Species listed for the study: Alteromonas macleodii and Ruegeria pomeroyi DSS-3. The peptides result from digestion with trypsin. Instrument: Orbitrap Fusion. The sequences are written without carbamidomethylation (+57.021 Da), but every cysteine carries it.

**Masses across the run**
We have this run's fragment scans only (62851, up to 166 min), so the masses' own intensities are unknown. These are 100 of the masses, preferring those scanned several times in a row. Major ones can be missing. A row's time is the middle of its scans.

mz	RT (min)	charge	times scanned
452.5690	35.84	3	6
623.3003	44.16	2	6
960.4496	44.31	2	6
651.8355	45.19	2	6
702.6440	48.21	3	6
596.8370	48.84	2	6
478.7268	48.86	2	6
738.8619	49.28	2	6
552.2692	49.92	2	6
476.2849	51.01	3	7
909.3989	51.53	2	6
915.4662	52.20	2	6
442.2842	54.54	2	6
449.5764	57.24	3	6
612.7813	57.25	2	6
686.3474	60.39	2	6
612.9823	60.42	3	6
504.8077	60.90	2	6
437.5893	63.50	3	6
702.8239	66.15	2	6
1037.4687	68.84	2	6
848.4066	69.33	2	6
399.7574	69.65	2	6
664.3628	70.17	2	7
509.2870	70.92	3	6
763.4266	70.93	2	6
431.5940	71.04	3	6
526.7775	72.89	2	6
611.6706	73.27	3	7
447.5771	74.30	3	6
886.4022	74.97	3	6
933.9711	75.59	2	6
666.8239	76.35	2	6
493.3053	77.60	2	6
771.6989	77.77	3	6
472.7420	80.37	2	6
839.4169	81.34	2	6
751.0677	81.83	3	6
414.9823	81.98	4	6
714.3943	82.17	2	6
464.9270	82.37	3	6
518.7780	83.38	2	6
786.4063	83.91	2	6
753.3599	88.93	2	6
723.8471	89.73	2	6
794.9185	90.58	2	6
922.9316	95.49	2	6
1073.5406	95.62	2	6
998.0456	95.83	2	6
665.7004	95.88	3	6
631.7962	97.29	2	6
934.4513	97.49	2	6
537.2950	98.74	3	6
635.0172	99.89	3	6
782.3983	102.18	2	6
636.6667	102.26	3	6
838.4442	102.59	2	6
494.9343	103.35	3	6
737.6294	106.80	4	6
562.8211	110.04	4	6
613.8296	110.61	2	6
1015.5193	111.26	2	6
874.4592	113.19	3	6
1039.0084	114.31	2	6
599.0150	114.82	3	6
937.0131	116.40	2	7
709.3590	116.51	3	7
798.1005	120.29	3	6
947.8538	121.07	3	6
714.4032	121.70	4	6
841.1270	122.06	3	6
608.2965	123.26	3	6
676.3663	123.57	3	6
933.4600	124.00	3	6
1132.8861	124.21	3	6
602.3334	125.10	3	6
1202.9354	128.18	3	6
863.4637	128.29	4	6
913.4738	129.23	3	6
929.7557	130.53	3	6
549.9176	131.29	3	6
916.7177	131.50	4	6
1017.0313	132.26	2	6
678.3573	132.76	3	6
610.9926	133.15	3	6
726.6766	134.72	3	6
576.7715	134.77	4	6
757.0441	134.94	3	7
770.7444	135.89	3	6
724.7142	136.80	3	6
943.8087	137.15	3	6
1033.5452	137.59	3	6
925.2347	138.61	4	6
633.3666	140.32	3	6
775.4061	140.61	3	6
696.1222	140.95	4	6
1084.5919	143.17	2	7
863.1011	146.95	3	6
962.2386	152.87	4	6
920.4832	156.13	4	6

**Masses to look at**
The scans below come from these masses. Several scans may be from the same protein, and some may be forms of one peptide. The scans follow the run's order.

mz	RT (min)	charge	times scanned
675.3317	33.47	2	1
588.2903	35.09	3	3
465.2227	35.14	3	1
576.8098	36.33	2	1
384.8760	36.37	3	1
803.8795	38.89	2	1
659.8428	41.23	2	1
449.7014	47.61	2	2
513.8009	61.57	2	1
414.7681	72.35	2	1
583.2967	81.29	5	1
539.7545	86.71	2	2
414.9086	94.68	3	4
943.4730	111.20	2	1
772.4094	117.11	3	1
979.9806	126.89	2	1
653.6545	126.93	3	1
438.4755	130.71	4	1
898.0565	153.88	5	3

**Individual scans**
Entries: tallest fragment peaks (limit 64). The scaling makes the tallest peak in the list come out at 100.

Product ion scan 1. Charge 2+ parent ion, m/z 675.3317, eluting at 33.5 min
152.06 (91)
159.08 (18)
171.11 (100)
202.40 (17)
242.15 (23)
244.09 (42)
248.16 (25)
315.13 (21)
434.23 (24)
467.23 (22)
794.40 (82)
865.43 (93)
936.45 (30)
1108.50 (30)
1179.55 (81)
Labelled peaks:
y2 248.16
y4 434.23
y8 794.40
y9 865.43
y10 936.45
y12 1108.50
y13 1179.55
b2 171.11
b3 242.15
b6-H2O 467.23
internal GT 159.08
internal AGD 244.09
internal AGDA 315.13
Interpretation: AVAGDAAGTTTGETK
Probability correct: 0.99

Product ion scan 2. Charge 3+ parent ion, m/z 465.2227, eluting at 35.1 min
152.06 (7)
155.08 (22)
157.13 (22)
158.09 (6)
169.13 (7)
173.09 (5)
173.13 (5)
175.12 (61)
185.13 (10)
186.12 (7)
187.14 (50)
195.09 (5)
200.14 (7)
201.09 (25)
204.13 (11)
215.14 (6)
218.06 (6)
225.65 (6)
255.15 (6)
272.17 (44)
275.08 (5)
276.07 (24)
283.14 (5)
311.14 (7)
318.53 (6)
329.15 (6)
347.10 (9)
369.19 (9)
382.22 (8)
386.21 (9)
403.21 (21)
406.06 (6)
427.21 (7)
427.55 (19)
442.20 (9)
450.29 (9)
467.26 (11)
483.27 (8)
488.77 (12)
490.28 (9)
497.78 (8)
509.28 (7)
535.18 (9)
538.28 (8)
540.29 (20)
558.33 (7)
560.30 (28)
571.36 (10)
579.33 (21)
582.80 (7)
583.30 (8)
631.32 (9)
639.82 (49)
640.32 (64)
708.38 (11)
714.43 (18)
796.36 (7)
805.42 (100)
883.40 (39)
Labelled peaks:
y1 175.12
y3 450.29
y3++ 225.65
y4 579.33
y5 708.38
y6 805.42
y6++ 403.21
y7++ 467.26
y9++ 560.30
y10++ 640.32
y10+++ 427.21
b3 275.08
y1-NH3 158.09
internal CDA 347.10
Interpretation: GGCDAKPEEFKR
Probability correct: 0.99

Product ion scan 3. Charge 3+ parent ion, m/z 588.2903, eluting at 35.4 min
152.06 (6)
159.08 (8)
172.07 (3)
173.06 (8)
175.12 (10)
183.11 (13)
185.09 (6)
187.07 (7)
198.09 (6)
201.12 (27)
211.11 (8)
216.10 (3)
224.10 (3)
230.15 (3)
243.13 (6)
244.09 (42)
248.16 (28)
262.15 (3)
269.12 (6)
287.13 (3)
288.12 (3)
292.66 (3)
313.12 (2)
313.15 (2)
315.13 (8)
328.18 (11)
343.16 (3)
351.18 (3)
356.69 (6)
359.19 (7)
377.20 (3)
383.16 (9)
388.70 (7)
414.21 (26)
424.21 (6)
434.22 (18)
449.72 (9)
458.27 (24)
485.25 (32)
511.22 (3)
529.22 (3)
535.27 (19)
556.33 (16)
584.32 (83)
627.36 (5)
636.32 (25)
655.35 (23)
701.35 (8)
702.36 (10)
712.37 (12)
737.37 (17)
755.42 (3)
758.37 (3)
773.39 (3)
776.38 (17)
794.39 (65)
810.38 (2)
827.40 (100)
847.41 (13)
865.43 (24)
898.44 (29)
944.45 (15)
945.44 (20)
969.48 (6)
Relative to scan 1, this peptide measures about 413.20 Da heavier. Recurring here: scan 1's y2, y4, y8 and y9. Shifted by that mass: scan 1's b2 to 584.32 (b5 here), b3 to 655.35 (b6 here).
Labelled peaks:
y2 248.16
y3 377.20
y4 434.22
y5 535.27
y6 636.32
y7 737.37
y8 794.39
y9 865.43
b3 414.21
b4 485.25
b4++ 243.13
b5 584.32
b5++ 292.66
b6 655.35
b6++ 328.18
b7 712.37
b7++ 356.69
b8 827.40
b9 898.44
b9++ 449.72
b10 969.48
y2-H2O 230.15
y3-H2O 359.19
y8-H2O 776.38
y8-H2O++ 388.70
y9-H2O 847.41
y9-H2O++ 424.21
b8-NH3 810.38
a6 627.36
internal GT 159.08
internal GD 173.06
internal DA 187.07
internal AGD 244.09
internal TGE 288.12
internal AGDA 315.13
internal VAGD 343.16
Interpretation: RQEAVAGDAAGTTTGETK
Probability correct: 0.99

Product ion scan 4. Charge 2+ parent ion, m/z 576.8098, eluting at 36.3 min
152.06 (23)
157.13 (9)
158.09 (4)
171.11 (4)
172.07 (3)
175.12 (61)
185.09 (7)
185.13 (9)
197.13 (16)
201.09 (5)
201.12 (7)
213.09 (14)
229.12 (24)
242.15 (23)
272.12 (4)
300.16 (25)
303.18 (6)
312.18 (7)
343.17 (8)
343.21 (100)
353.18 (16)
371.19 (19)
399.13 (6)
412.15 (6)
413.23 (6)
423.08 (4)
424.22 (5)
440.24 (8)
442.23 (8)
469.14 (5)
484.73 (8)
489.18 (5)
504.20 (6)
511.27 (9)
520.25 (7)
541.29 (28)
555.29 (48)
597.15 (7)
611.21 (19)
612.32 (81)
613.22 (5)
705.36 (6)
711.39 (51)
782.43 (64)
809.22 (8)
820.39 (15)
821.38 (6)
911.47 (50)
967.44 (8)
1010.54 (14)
Labelled peaks:
y1 175.12
y2 312.18
y3 413.23
y5 612.32
y6 711.39
y7 782.43
y8 911.47
y9 1010.54
b3 242.15
b4 371.19
b5 442.23
y1-NH3 158.09
b4-H2O 353.18
b5-H2O 424.22
internal AV 171.11
internal EA 201.09
internal VE-CO 201.12
internal VE 229.12
internal AVE 300.16
Interpretation: AAVEAVAQTHR
Probability correct: 0.99

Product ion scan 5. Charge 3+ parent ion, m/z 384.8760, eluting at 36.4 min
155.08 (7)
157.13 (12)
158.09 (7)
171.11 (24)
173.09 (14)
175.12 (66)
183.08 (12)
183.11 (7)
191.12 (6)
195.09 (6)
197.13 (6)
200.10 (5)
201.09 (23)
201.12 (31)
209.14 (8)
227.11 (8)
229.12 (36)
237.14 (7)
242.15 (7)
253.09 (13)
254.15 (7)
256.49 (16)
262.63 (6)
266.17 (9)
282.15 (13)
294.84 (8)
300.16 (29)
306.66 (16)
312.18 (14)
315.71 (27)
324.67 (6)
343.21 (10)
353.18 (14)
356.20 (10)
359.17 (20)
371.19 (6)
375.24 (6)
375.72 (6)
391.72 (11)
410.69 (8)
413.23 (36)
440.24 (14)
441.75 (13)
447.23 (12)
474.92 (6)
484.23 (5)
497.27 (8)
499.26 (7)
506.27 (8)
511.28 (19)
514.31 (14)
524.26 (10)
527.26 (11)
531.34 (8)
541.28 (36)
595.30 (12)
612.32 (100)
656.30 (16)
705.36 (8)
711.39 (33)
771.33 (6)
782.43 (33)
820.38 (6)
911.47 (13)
Same neutral mass as scan 4, at another charge and at about the same time. Recurring here: scan 4's b4, y1, y2, y3, y5, y6, y7 and y8.
Labelled peaks:
y1 175.12
y2 312.18
y3 413.23
y4 541.28
y5 612.32
y5++ 306.66
y6 711.39
y6++ 356.20
y7 782.43
y7++ 391.72
y8 911.47
b3 242.15
b4 371.19
y1-NH3 158.09
y4-NH3 524.26
y4-NH3++ 262.63
y5-NH3 595.30
y8-H2O++ 447.23
b4-H2O 353.18
internal AV 171.11
internal EA-CO 173.09
internal EA-H2O 183.08
internal AQ 200.10
internal EA 201.09
internal VE-CO 201.12
internal VE 229.12
internal AVE-H2O 282.15
internal AVE 300.16
Interpretation: AAVEAVAQTHR
Probability correct: 0.99
Another precursor seems to contribute: DSRPAEDHVSIRR/4 at m/z 385.20, with b3 359.17, b5 527.26, y4 531.34, b6 656.30, b7 771.33

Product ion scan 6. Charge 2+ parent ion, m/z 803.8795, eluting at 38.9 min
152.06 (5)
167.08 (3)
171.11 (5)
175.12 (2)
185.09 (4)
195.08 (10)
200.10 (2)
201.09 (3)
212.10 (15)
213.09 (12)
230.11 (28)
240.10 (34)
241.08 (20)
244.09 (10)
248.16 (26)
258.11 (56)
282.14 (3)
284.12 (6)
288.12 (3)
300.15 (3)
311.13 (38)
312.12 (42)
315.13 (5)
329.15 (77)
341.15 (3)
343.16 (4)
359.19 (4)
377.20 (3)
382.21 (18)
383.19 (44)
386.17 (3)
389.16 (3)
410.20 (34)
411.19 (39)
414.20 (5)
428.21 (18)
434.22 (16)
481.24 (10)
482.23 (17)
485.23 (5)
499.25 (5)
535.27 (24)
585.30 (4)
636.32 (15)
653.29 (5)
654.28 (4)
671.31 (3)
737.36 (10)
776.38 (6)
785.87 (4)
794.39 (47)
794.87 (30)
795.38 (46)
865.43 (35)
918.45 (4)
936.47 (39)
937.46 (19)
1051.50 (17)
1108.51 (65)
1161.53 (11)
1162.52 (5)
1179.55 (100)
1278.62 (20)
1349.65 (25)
Against scan 3, this peptide measures about 156.10 Da lighter. Shared peaks include that scan's y2, y3, y4, y5, y6, y7, y8 and y9. Shifted by that mass: that scan's b3 to 258.11 (b2 here), b4 to 329.15 (b3 here), b5 to 428.21 (b4 here), b6 to 499.25 (b5 here), b8 to 671.31 (b7 here).
Labelled peaks:
y2 248.16
y3 377.20
y4 434.22
y5 535.27
y6 636.32
y7 737.36
y8 794.39
y9 865.43
y10 936.47
y11 1051.50
y12 1108.51
y13 1179.55
y14 1278.62
y15 1349.65
b2 258.11
b3 329.15
b4 428.21
b5 499.25
b7 671.31
y3-H2O 359.19
y8-H2O 776.38
y10-H2O 918.45
y13-H2O 1161.53
y13-NH3 1162.52
b2-H2O 240.10
b2-NH3 241.08
b3-H2O 311.13
b3-NH3 312.12
b4-H2O 410.20
b4-NH3 411.19
b5-H2O 481.24
b5-NH3 482.23
b7-H2O 653.29
a2 230.11
precursor-H2O++ 794.87
internal AV 171.11
internal AAG 200.10
internal EA 201.09
internal AGD 244.09
internal EAV-H2O 282.14
internal TGE 288.12
internal EAV 300.15
internal AGDA 315.13
internal VAGD 343.16
internal TTGE 389.16
precursor-H2O++ iso1 795.38
Interpretation: QEAVAGDAAGTTTGETK
Probability correct: 0.99

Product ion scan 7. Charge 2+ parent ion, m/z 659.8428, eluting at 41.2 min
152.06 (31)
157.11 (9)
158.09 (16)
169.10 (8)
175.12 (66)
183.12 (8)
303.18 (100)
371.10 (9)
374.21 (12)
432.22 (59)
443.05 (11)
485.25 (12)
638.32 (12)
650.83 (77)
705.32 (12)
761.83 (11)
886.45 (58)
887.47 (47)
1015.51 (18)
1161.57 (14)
Labelled peaks: no ion series assigned
Interpretation: no confident match

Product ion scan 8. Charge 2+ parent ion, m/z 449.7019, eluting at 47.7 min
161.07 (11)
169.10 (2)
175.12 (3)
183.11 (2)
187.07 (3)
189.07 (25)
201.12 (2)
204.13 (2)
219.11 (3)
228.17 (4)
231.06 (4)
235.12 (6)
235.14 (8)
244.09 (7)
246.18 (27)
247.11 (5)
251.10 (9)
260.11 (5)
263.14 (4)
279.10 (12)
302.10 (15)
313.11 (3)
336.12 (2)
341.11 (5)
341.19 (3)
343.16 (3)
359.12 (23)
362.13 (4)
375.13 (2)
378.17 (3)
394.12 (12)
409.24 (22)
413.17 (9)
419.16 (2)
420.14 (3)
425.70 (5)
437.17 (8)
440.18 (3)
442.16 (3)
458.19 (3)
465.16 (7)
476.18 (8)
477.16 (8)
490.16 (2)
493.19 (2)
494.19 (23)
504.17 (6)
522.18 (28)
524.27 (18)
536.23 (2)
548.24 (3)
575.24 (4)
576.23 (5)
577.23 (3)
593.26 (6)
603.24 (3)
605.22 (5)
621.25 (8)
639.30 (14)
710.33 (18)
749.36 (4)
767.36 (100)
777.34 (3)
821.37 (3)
Labelled peaks:
y2 246.18
y3 409.24
y4 524.27
y5 639.30
y6 710.33
y7 767.36
b2 189.07
b3 260.11
b4 375.13
b5 490.16
y2-H2O 228.17
a2 161.07
internal AD 187.07
internal DD 231.06
internal YV-CO 235.14
internal GAD 244.09
internal DY-CO 251.10
internal YV 263.14
internal DY 279.10
internal ADD 302.10
internal GADD 359.12
internal DYV 378.17
internal DDY 394.12
internal ADDY 465.16
internal DDYV 493.19
Interpretation: MGADDYVK
Probability correct: 0.99

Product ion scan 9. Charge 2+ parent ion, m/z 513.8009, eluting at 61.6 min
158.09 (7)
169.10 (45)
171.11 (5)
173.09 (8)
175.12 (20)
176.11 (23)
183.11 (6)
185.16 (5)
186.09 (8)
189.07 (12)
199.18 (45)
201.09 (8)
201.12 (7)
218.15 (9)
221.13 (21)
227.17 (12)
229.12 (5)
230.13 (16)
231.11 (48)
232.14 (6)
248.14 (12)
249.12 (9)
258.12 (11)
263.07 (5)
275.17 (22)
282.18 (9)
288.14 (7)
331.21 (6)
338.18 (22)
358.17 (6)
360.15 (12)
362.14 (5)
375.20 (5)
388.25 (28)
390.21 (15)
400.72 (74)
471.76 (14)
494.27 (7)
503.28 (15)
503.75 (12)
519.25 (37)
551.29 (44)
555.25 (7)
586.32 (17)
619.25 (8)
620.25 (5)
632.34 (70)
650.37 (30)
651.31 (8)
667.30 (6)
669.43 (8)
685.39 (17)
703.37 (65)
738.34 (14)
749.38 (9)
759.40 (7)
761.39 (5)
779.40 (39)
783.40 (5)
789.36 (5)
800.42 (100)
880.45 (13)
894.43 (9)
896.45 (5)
Labelled peaks:
y1 175.12
y3 390.21
y4 519.25
y5 632.34
y6 703.37
y7 800.42
y7++ 400.72
b2 227.17
y1-NH3 158.09
y7-NH3 783.40
a2 199.18
internal LPA 282.18
Interpretation: ILPAIEQSR
Probability correct: 0.99
Another precursor seems to contribute: FTEVGYVGR/2 at m/z 514.26, with y2 232.14, b2 249.12, y3 331.21, y4 494.27, y5 551.29, y6 650.37, y7 779.40, y8 880.45

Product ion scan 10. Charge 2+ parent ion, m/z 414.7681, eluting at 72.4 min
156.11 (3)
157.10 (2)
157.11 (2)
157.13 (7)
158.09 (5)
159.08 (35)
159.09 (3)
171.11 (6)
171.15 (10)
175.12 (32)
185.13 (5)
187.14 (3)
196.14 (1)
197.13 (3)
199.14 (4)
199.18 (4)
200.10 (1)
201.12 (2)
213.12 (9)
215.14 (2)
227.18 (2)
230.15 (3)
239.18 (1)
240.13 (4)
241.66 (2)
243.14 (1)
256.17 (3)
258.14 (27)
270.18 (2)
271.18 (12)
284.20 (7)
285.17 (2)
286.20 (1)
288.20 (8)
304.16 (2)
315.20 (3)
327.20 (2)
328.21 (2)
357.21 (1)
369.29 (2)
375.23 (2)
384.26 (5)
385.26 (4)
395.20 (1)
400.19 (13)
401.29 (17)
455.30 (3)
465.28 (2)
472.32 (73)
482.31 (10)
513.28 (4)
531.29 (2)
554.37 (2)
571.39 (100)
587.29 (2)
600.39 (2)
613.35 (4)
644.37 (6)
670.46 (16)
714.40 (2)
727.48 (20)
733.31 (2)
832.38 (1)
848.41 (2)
Labelled peaks:
y1 175.12
y2 288.20
y3 401.29
y4 472.32
y5 571.39
y5++ 286.20
y6 670.46
y7 727.48
b2 159.08
b3 258.14
b4 357.21
y1-H2O 157.11
y1-NH3 158.09
y2-NH3 271.18
y3-NH3 384.26
y4-NH3 455.30
y5-NH3 554.37
b3-H2O 240.13
a3 230.15
internal GV 157.10
internal AL-CO 157.13
internal VA 171.11
internal VV-CO 171.15
internal AL 185.13
internal VV 199.14
internal LI-CO 199.18
internal LI 227.18
internal GVV 256.17
internal VVA 270.18
internal VAL 284.20
internal GVVA 327.20
Interpretation: TGVVALIR
Probability correct: 0.99
Another precursor seems to contribute: LTMPPLR/2 at m/z 414.24, with b2 215.14, y3 385.26, y4 482.31, y5 613.35, y6 714.40

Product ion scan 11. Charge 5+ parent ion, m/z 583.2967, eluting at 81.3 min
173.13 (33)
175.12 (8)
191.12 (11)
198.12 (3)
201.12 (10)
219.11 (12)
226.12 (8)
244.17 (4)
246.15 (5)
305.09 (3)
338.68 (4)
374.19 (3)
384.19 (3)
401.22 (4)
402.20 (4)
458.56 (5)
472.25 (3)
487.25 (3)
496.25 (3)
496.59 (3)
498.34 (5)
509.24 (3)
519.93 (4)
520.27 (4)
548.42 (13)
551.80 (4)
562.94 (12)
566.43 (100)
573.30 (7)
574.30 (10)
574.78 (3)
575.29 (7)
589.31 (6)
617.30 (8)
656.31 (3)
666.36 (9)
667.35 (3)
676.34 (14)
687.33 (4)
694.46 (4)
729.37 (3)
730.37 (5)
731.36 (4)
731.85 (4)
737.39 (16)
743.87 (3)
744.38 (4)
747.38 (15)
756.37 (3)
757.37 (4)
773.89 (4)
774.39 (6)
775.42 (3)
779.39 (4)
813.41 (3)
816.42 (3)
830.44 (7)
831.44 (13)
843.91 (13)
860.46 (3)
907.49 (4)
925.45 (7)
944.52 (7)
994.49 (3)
Labelled peaks: no ion series assigned
Interpretation: none found

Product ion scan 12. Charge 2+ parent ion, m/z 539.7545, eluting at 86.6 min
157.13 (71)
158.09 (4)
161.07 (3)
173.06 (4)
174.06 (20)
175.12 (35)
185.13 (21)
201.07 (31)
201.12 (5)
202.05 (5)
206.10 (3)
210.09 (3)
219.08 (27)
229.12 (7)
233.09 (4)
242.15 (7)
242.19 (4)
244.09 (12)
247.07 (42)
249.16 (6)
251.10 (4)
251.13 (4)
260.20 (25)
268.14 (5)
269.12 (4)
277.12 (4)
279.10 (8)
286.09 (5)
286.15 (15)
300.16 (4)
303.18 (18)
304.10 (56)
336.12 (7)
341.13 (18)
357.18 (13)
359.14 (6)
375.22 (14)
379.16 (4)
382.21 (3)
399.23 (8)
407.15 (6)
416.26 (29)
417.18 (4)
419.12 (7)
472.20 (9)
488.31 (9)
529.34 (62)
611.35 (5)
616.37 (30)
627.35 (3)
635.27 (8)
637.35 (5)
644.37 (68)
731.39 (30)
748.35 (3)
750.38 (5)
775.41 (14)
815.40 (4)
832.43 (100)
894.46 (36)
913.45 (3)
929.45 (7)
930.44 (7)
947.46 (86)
Labelled peaks:
y1 175.12
y2 303.18
y3 416.26
y4 529.34
y5 644.37
y6 775.41
y7 832.43
y8 947.46
b2 247.07
b3 304.10
y1-NH3 158.09
y2-NH3 286.15
y3-NH3 399.23
y5-NH3 627.35
y7-NH3 815.40
y8-H2O 929.45
y8-NH3 930.44
b3-H2O 286.09
a2 219.08
internal DG 173.06
internal DL-CO 201.12
internal DL 229.12
internal LQ 242.15
internal GMDL 417.18
internal DGMD 419.12
Interpretation: MDGMDLLQR
Probability correct: 0.99
Another precursor seems to contribute: ALYDGALDLK/2 at m/z 539.79, with b2 185.13, y2 260.20, y3 375.22, y4 488.31, y6 616.37, y7 731.39, y8 894.46

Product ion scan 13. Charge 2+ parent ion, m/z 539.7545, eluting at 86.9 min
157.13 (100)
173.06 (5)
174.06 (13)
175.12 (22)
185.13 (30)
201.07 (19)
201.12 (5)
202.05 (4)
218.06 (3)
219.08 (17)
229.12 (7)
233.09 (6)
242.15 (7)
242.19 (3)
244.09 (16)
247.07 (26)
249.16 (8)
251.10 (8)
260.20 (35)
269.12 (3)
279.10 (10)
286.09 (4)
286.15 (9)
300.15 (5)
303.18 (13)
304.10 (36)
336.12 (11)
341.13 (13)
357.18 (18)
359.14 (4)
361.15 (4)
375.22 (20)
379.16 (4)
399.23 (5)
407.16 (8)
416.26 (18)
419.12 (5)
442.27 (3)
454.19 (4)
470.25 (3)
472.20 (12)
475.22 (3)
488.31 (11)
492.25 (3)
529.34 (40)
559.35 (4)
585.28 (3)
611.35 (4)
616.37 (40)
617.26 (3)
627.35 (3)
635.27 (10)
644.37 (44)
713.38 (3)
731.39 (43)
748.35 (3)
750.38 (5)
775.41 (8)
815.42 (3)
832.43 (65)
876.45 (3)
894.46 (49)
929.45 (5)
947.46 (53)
The same precursor as scan 12 and at about the same time. The peaks in common include that scan's y1, y2, y3, y4, y5, y6, y7 and y8.
Labelled peaks:
y1 175.12
y2 303.18
y3 416.26
y4 529.34
y5 644.37
y6 775.41
y7 832.43
y8 947.46
b2 247.07
b3 304.10
y2-NH3 286.15
y3-NH3 399.23
y8-H2O 929.45
b3-H2O 286.09
a2 219.08
internal DGMD 419.12
Interpretation: MDGMDLLQR
Probability correct: 0.99
Another precursor seems to contribute: ALYDGALDLK/2 at m/z 539.79, with b2 185.13, y2 260.20, y3 375.22, y4 488.31, y5 559.35, y6 616.37, y7 731.39, y8 894.46

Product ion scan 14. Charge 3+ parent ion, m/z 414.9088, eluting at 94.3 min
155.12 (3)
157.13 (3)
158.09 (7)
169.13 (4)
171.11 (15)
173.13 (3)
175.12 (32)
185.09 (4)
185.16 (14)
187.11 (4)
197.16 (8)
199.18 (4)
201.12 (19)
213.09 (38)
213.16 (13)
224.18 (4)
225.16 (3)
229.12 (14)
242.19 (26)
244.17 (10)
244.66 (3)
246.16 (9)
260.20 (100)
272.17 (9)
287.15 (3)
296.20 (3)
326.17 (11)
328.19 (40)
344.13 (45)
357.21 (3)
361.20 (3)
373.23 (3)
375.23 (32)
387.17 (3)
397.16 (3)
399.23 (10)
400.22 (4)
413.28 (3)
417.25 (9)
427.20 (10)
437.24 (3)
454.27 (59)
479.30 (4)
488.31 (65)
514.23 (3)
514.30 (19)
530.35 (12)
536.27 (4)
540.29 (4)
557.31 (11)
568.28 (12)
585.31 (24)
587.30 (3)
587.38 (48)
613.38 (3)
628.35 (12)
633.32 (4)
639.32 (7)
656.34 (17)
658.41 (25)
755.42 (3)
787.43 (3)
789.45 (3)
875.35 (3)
Labelled peaks:
y2 260.20
y3 375.23
y4 488.31
y4++ 244.66
y5 587.38
y6 658.41
y7 789.45
b2 242.19
b4 454.27
b5 585.31
b6 656.34
b7 755.42
y3-H2O 357.21
b2-H2O 224.18
b2-NH3 225.16
b4-NH3 437.24
b5-NH3 568.28
b6-NH3 639.32
b10-NH3++ 540.29
a5 557.31
a6 628.35
internal AV 171.11
internal PD-CO 185.09
internal VL-CO 185.16
internal LD-CO 201.12
internal PD 213.09
internal VL 213.16
internal LD 229.12
internal LPD 326.17
internal VLD 328.19
internal PDM 344.13
internal AVLD 399.23
internal PDMAV 514.23
Interpretation: KLPDMAVLDIK
Probability correct: 0.99

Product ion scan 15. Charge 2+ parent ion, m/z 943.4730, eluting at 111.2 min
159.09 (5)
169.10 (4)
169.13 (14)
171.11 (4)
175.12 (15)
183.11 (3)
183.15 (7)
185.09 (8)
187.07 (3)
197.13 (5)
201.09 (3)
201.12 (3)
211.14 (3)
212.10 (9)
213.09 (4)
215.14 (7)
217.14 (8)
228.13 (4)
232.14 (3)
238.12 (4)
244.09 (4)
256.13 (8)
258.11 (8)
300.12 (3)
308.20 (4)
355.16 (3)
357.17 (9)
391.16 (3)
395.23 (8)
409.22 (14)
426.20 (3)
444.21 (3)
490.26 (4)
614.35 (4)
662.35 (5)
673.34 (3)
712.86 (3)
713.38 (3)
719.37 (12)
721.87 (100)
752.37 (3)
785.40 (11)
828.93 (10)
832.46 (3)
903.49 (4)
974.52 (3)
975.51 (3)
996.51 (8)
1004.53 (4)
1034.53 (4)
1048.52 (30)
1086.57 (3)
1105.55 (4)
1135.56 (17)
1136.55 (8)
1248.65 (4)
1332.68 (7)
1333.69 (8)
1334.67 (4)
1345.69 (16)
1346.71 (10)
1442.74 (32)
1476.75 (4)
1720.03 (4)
Labelled peaks:
y1 175.12
y3 409.22
y9 1048.52
y10 1135.56
y11 1248.65
y12 1345.69
y12++ 673.34
y13 1442.74
y13++ 721.87
b5 444.21
y13-H2O++ 712.86
b3-H2O 258.11
b4-H2O 355.16
b5-H2O 426.20
internal PA 169.10
internal IG 171.11
internal LS-H2O 183.11
internal PL-CO 183.15
internal SP 185.09
internal AD 187.07
internal LS 201.12
internal PL 211.14
internal SPA-H2O 238.12
internal SPA 256.13
internal PPL 308.20
internal PPLS 395.23
immonium W 159.09
Interpretation: TSSPAPPLSPIGWADAYR
Probability correct: 0.90

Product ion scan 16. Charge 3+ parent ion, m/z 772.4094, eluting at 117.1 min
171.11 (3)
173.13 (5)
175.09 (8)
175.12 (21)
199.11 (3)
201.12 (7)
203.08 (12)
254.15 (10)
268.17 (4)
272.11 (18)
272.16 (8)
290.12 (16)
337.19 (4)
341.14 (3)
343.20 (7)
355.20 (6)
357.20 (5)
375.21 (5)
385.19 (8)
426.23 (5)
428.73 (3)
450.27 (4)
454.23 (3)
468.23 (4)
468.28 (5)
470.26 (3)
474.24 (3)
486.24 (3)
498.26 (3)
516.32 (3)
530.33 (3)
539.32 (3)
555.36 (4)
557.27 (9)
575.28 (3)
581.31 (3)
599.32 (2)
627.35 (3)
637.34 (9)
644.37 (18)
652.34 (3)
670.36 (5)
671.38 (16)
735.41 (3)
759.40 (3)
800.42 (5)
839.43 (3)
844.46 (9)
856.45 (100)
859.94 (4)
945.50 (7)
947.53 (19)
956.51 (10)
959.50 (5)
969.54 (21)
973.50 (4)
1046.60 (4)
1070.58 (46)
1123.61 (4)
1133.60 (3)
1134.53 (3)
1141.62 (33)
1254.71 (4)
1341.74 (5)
Labelled peaks: no ion series assigned
Interpretation: unidentified
Some peaks fit a peptide that may have been co-isolated: MASLATLPDQLLDR/2 at m/z 772.41, with y1 175.12, b2 203.08, b3 290.12, b5 474.24, y4 516.32, b6 575.28, y5 644.37, y6 759.40, y7 856.45, y8 969.54, y9 1070.58, y10 1141.62, y11 1254.71, y12 1341.74

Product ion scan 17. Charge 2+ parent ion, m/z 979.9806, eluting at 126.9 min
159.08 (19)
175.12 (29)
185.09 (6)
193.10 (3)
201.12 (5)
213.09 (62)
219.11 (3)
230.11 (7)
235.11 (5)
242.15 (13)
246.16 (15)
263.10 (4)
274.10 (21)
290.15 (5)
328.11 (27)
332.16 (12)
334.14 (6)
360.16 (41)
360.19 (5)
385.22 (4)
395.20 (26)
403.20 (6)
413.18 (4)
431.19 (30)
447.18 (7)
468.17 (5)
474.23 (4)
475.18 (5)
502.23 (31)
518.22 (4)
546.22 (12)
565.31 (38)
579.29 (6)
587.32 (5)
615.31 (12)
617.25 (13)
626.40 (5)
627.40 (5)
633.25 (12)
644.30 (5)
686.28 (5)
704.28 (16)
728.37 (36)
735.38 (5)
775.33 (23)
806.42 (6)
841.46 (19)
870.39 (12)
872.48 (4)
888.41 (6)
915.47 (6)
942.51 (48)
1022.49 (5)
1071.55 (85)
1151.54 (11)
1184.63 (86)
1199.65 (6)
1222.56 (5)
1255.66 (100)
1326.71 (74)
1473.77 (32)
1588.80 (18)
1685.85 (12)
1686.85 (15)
Labelled peaks:
y1 175.12
y3 395.20
y5 565.31
y6 728.37
y7 841.46
y8 942.51
y9 1071.55
y10 1184.63
y11 1255.66
y12 1326.71
y13 1473.77
y14 1588.80
y15 1685.85
b2 159.08
b3 274.10
b6 633.25
b7 704.28
b8 775.33
b9 888.41
b5-H2O 468.17
b7-H2O 686.28
b9-H2O 870.39
internal DP-CO 185.09
internal DP 213.09
internal FA 219.11
internal DF-CO 235.11
internal DF 263.10
internal FAA 290.15
internal DPD 328.11
internal DFA 334.14
internal PDF 360.16
internal PDFA 431.19
internal DPDF 475.18
internal PDFAA 502.23
internal PDFAAI 615.31
y15 iso1 1686.85
Interpretation: SADPDFAAIETLYGIGYR
Probability correct: 0.99

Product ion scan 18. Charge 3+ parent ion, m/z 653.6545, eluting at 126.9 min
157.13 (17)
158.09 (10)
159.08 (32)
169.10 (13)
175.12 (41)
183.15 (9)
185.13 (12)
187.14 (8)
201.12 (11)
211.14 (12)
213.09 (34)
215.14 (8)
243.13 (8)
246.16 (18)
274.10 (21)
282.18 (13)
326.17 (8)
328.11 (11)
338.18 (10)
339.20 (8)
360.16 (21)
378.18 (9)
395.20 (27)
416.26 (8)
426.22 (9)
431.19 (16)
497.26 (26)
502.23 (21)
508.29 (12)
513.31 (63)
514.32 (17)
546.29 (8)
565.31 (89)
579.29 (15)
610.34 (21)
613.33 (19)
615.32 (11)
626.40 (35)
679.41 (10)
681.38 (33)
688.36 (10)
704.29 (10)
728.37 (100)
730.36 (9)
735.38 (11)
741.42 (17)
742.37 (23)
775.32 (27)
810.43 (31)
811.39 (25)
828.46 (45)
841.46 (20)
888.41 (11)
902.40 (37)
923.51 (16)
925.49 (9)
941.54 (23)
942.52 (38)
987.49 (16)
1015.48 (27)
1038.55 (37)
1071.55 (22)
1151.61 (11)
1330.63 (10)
Same neutral mass as scan 17, in a different charge state and at about the same time. Shared peaks include scan 17's b8, b9, y1, y3, y5, y6, y7 and y9.
Labelled peaks:
y1 175.12
y2 338.18
y3 395.20
y4 508.29
y5 565.31
y6 728.37
y7 841.46
y9 1071.55
b2 159.08
b3 274.10
b7 704.29
b8 775.32
b9 888.41
y1-NH3 158.09
y3-NH3 378.18
internal DPD 328.11
internal PDF 360.16
internal PDFA 431.19
internal PDFAA 502.23
internal PDFAAI 615.32
Interpretation: SADPDFAAIETLYGIGYR
Probability correct: 0.99
Another precursor seems to contribute: RLDEVECIISDLPGIAR/3 at m/z 652.68, with y2 246.16, y4 416.26, y5 513.31, b5 613.33, y6 626.40, y7 741.42, b6 742.37, y8 828.46, b7 902.40, y9 941.54, b8 1015.48, b11 1330.63

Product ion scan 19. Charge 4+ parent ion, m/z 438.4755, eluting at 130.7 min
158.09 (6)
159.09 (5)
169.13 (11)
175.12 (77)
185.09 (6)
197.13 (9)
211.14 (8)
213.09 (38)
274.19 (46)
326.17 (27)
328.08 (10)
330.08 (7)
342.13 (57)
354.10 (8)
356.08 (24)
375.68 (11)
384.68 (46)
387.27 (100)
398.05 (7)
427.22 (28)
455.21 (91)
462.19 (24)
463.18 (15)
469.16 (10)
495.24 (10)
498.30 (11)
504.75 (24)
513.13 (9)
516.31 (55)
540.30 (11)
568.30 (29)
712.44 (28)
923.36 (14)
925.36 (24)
Labelled peaks: no ion series assigned
Interpretation: no reliable match

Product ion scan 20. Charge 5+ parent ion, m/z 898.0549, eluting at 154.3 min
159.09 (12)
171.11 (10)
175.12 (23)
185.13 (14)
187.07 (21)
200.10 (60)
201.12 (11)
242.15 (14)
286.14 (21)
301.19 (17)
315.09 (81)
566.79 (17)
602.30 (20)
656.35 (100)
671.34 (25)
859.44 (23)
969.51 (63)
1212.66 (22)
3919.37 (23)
Labelled peaks: no ion series assigned
Interpretation: none found

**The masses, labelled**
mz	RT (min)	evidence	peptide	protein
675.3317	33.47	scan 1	AVAGDAAGTTTGETK	chvI
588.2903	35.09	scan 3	RQEAVAGDAAGTTTGETK	chvI
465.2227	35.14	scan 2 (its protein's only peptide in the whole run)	GGCDAKPEEFKR	FwdC/FmdC family protein (Q5LT39) (rests on one peptide)
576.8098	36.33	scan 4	AAVEAVAQTHR	Hydrolase, haloacid delahogenase-like family (Q5LMA6)
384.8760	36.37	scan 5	AAVEAVAQTHR	Hydrolase, haloacid delahogenase-like family (Q5LMA6)
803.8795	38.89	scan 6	QEAVAGDAAGTTTGETK	chvI
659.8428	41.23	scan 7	no label	-
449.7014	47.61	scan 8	MGADDYVK	chvI
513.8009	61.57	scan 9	ILPAIEQSR	Hippurate hydrolase (Q5LU44)
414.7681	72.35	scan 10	TGVVALIR	Hippurate hydrolase (Q5LU44)
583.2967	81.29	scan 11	no label	-
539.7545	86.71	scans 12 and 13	MDGMDLLQR	chvI
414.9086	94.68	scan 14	KLPDMAVLDIK	chvI
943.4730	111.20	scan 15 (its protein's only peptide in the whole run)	TSSPAPPLSPIGWADAYR	Uncharacterized protein (Q5LWI3) (rests on one peptide)
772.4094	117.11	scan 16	no label	-
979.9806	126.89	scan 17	SADPDFAAIETLYGIGYR	chvI
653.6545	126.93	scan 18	SADPDFAAIETLYGIGYR	chvI
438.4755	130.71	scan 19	no label	-
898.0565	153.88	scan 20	no label	-

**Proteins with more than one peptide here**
- Scans 1, 3, 6, 8, 12, 13, 14, 17 and 18: 7 peptides of DNA-binding response regulator ChvI (chvI, Q5LVJ1). These scans cover residues 44-54, 58-66, 93-100, 118-135 and 213-230 of its 234 residues.
- Scans 9 and 10: 2 peptides of Hippurate hydrolase (SPO1214, Q5LU44). These scans cover residues 3-11 and 57-64 of its 389 residues.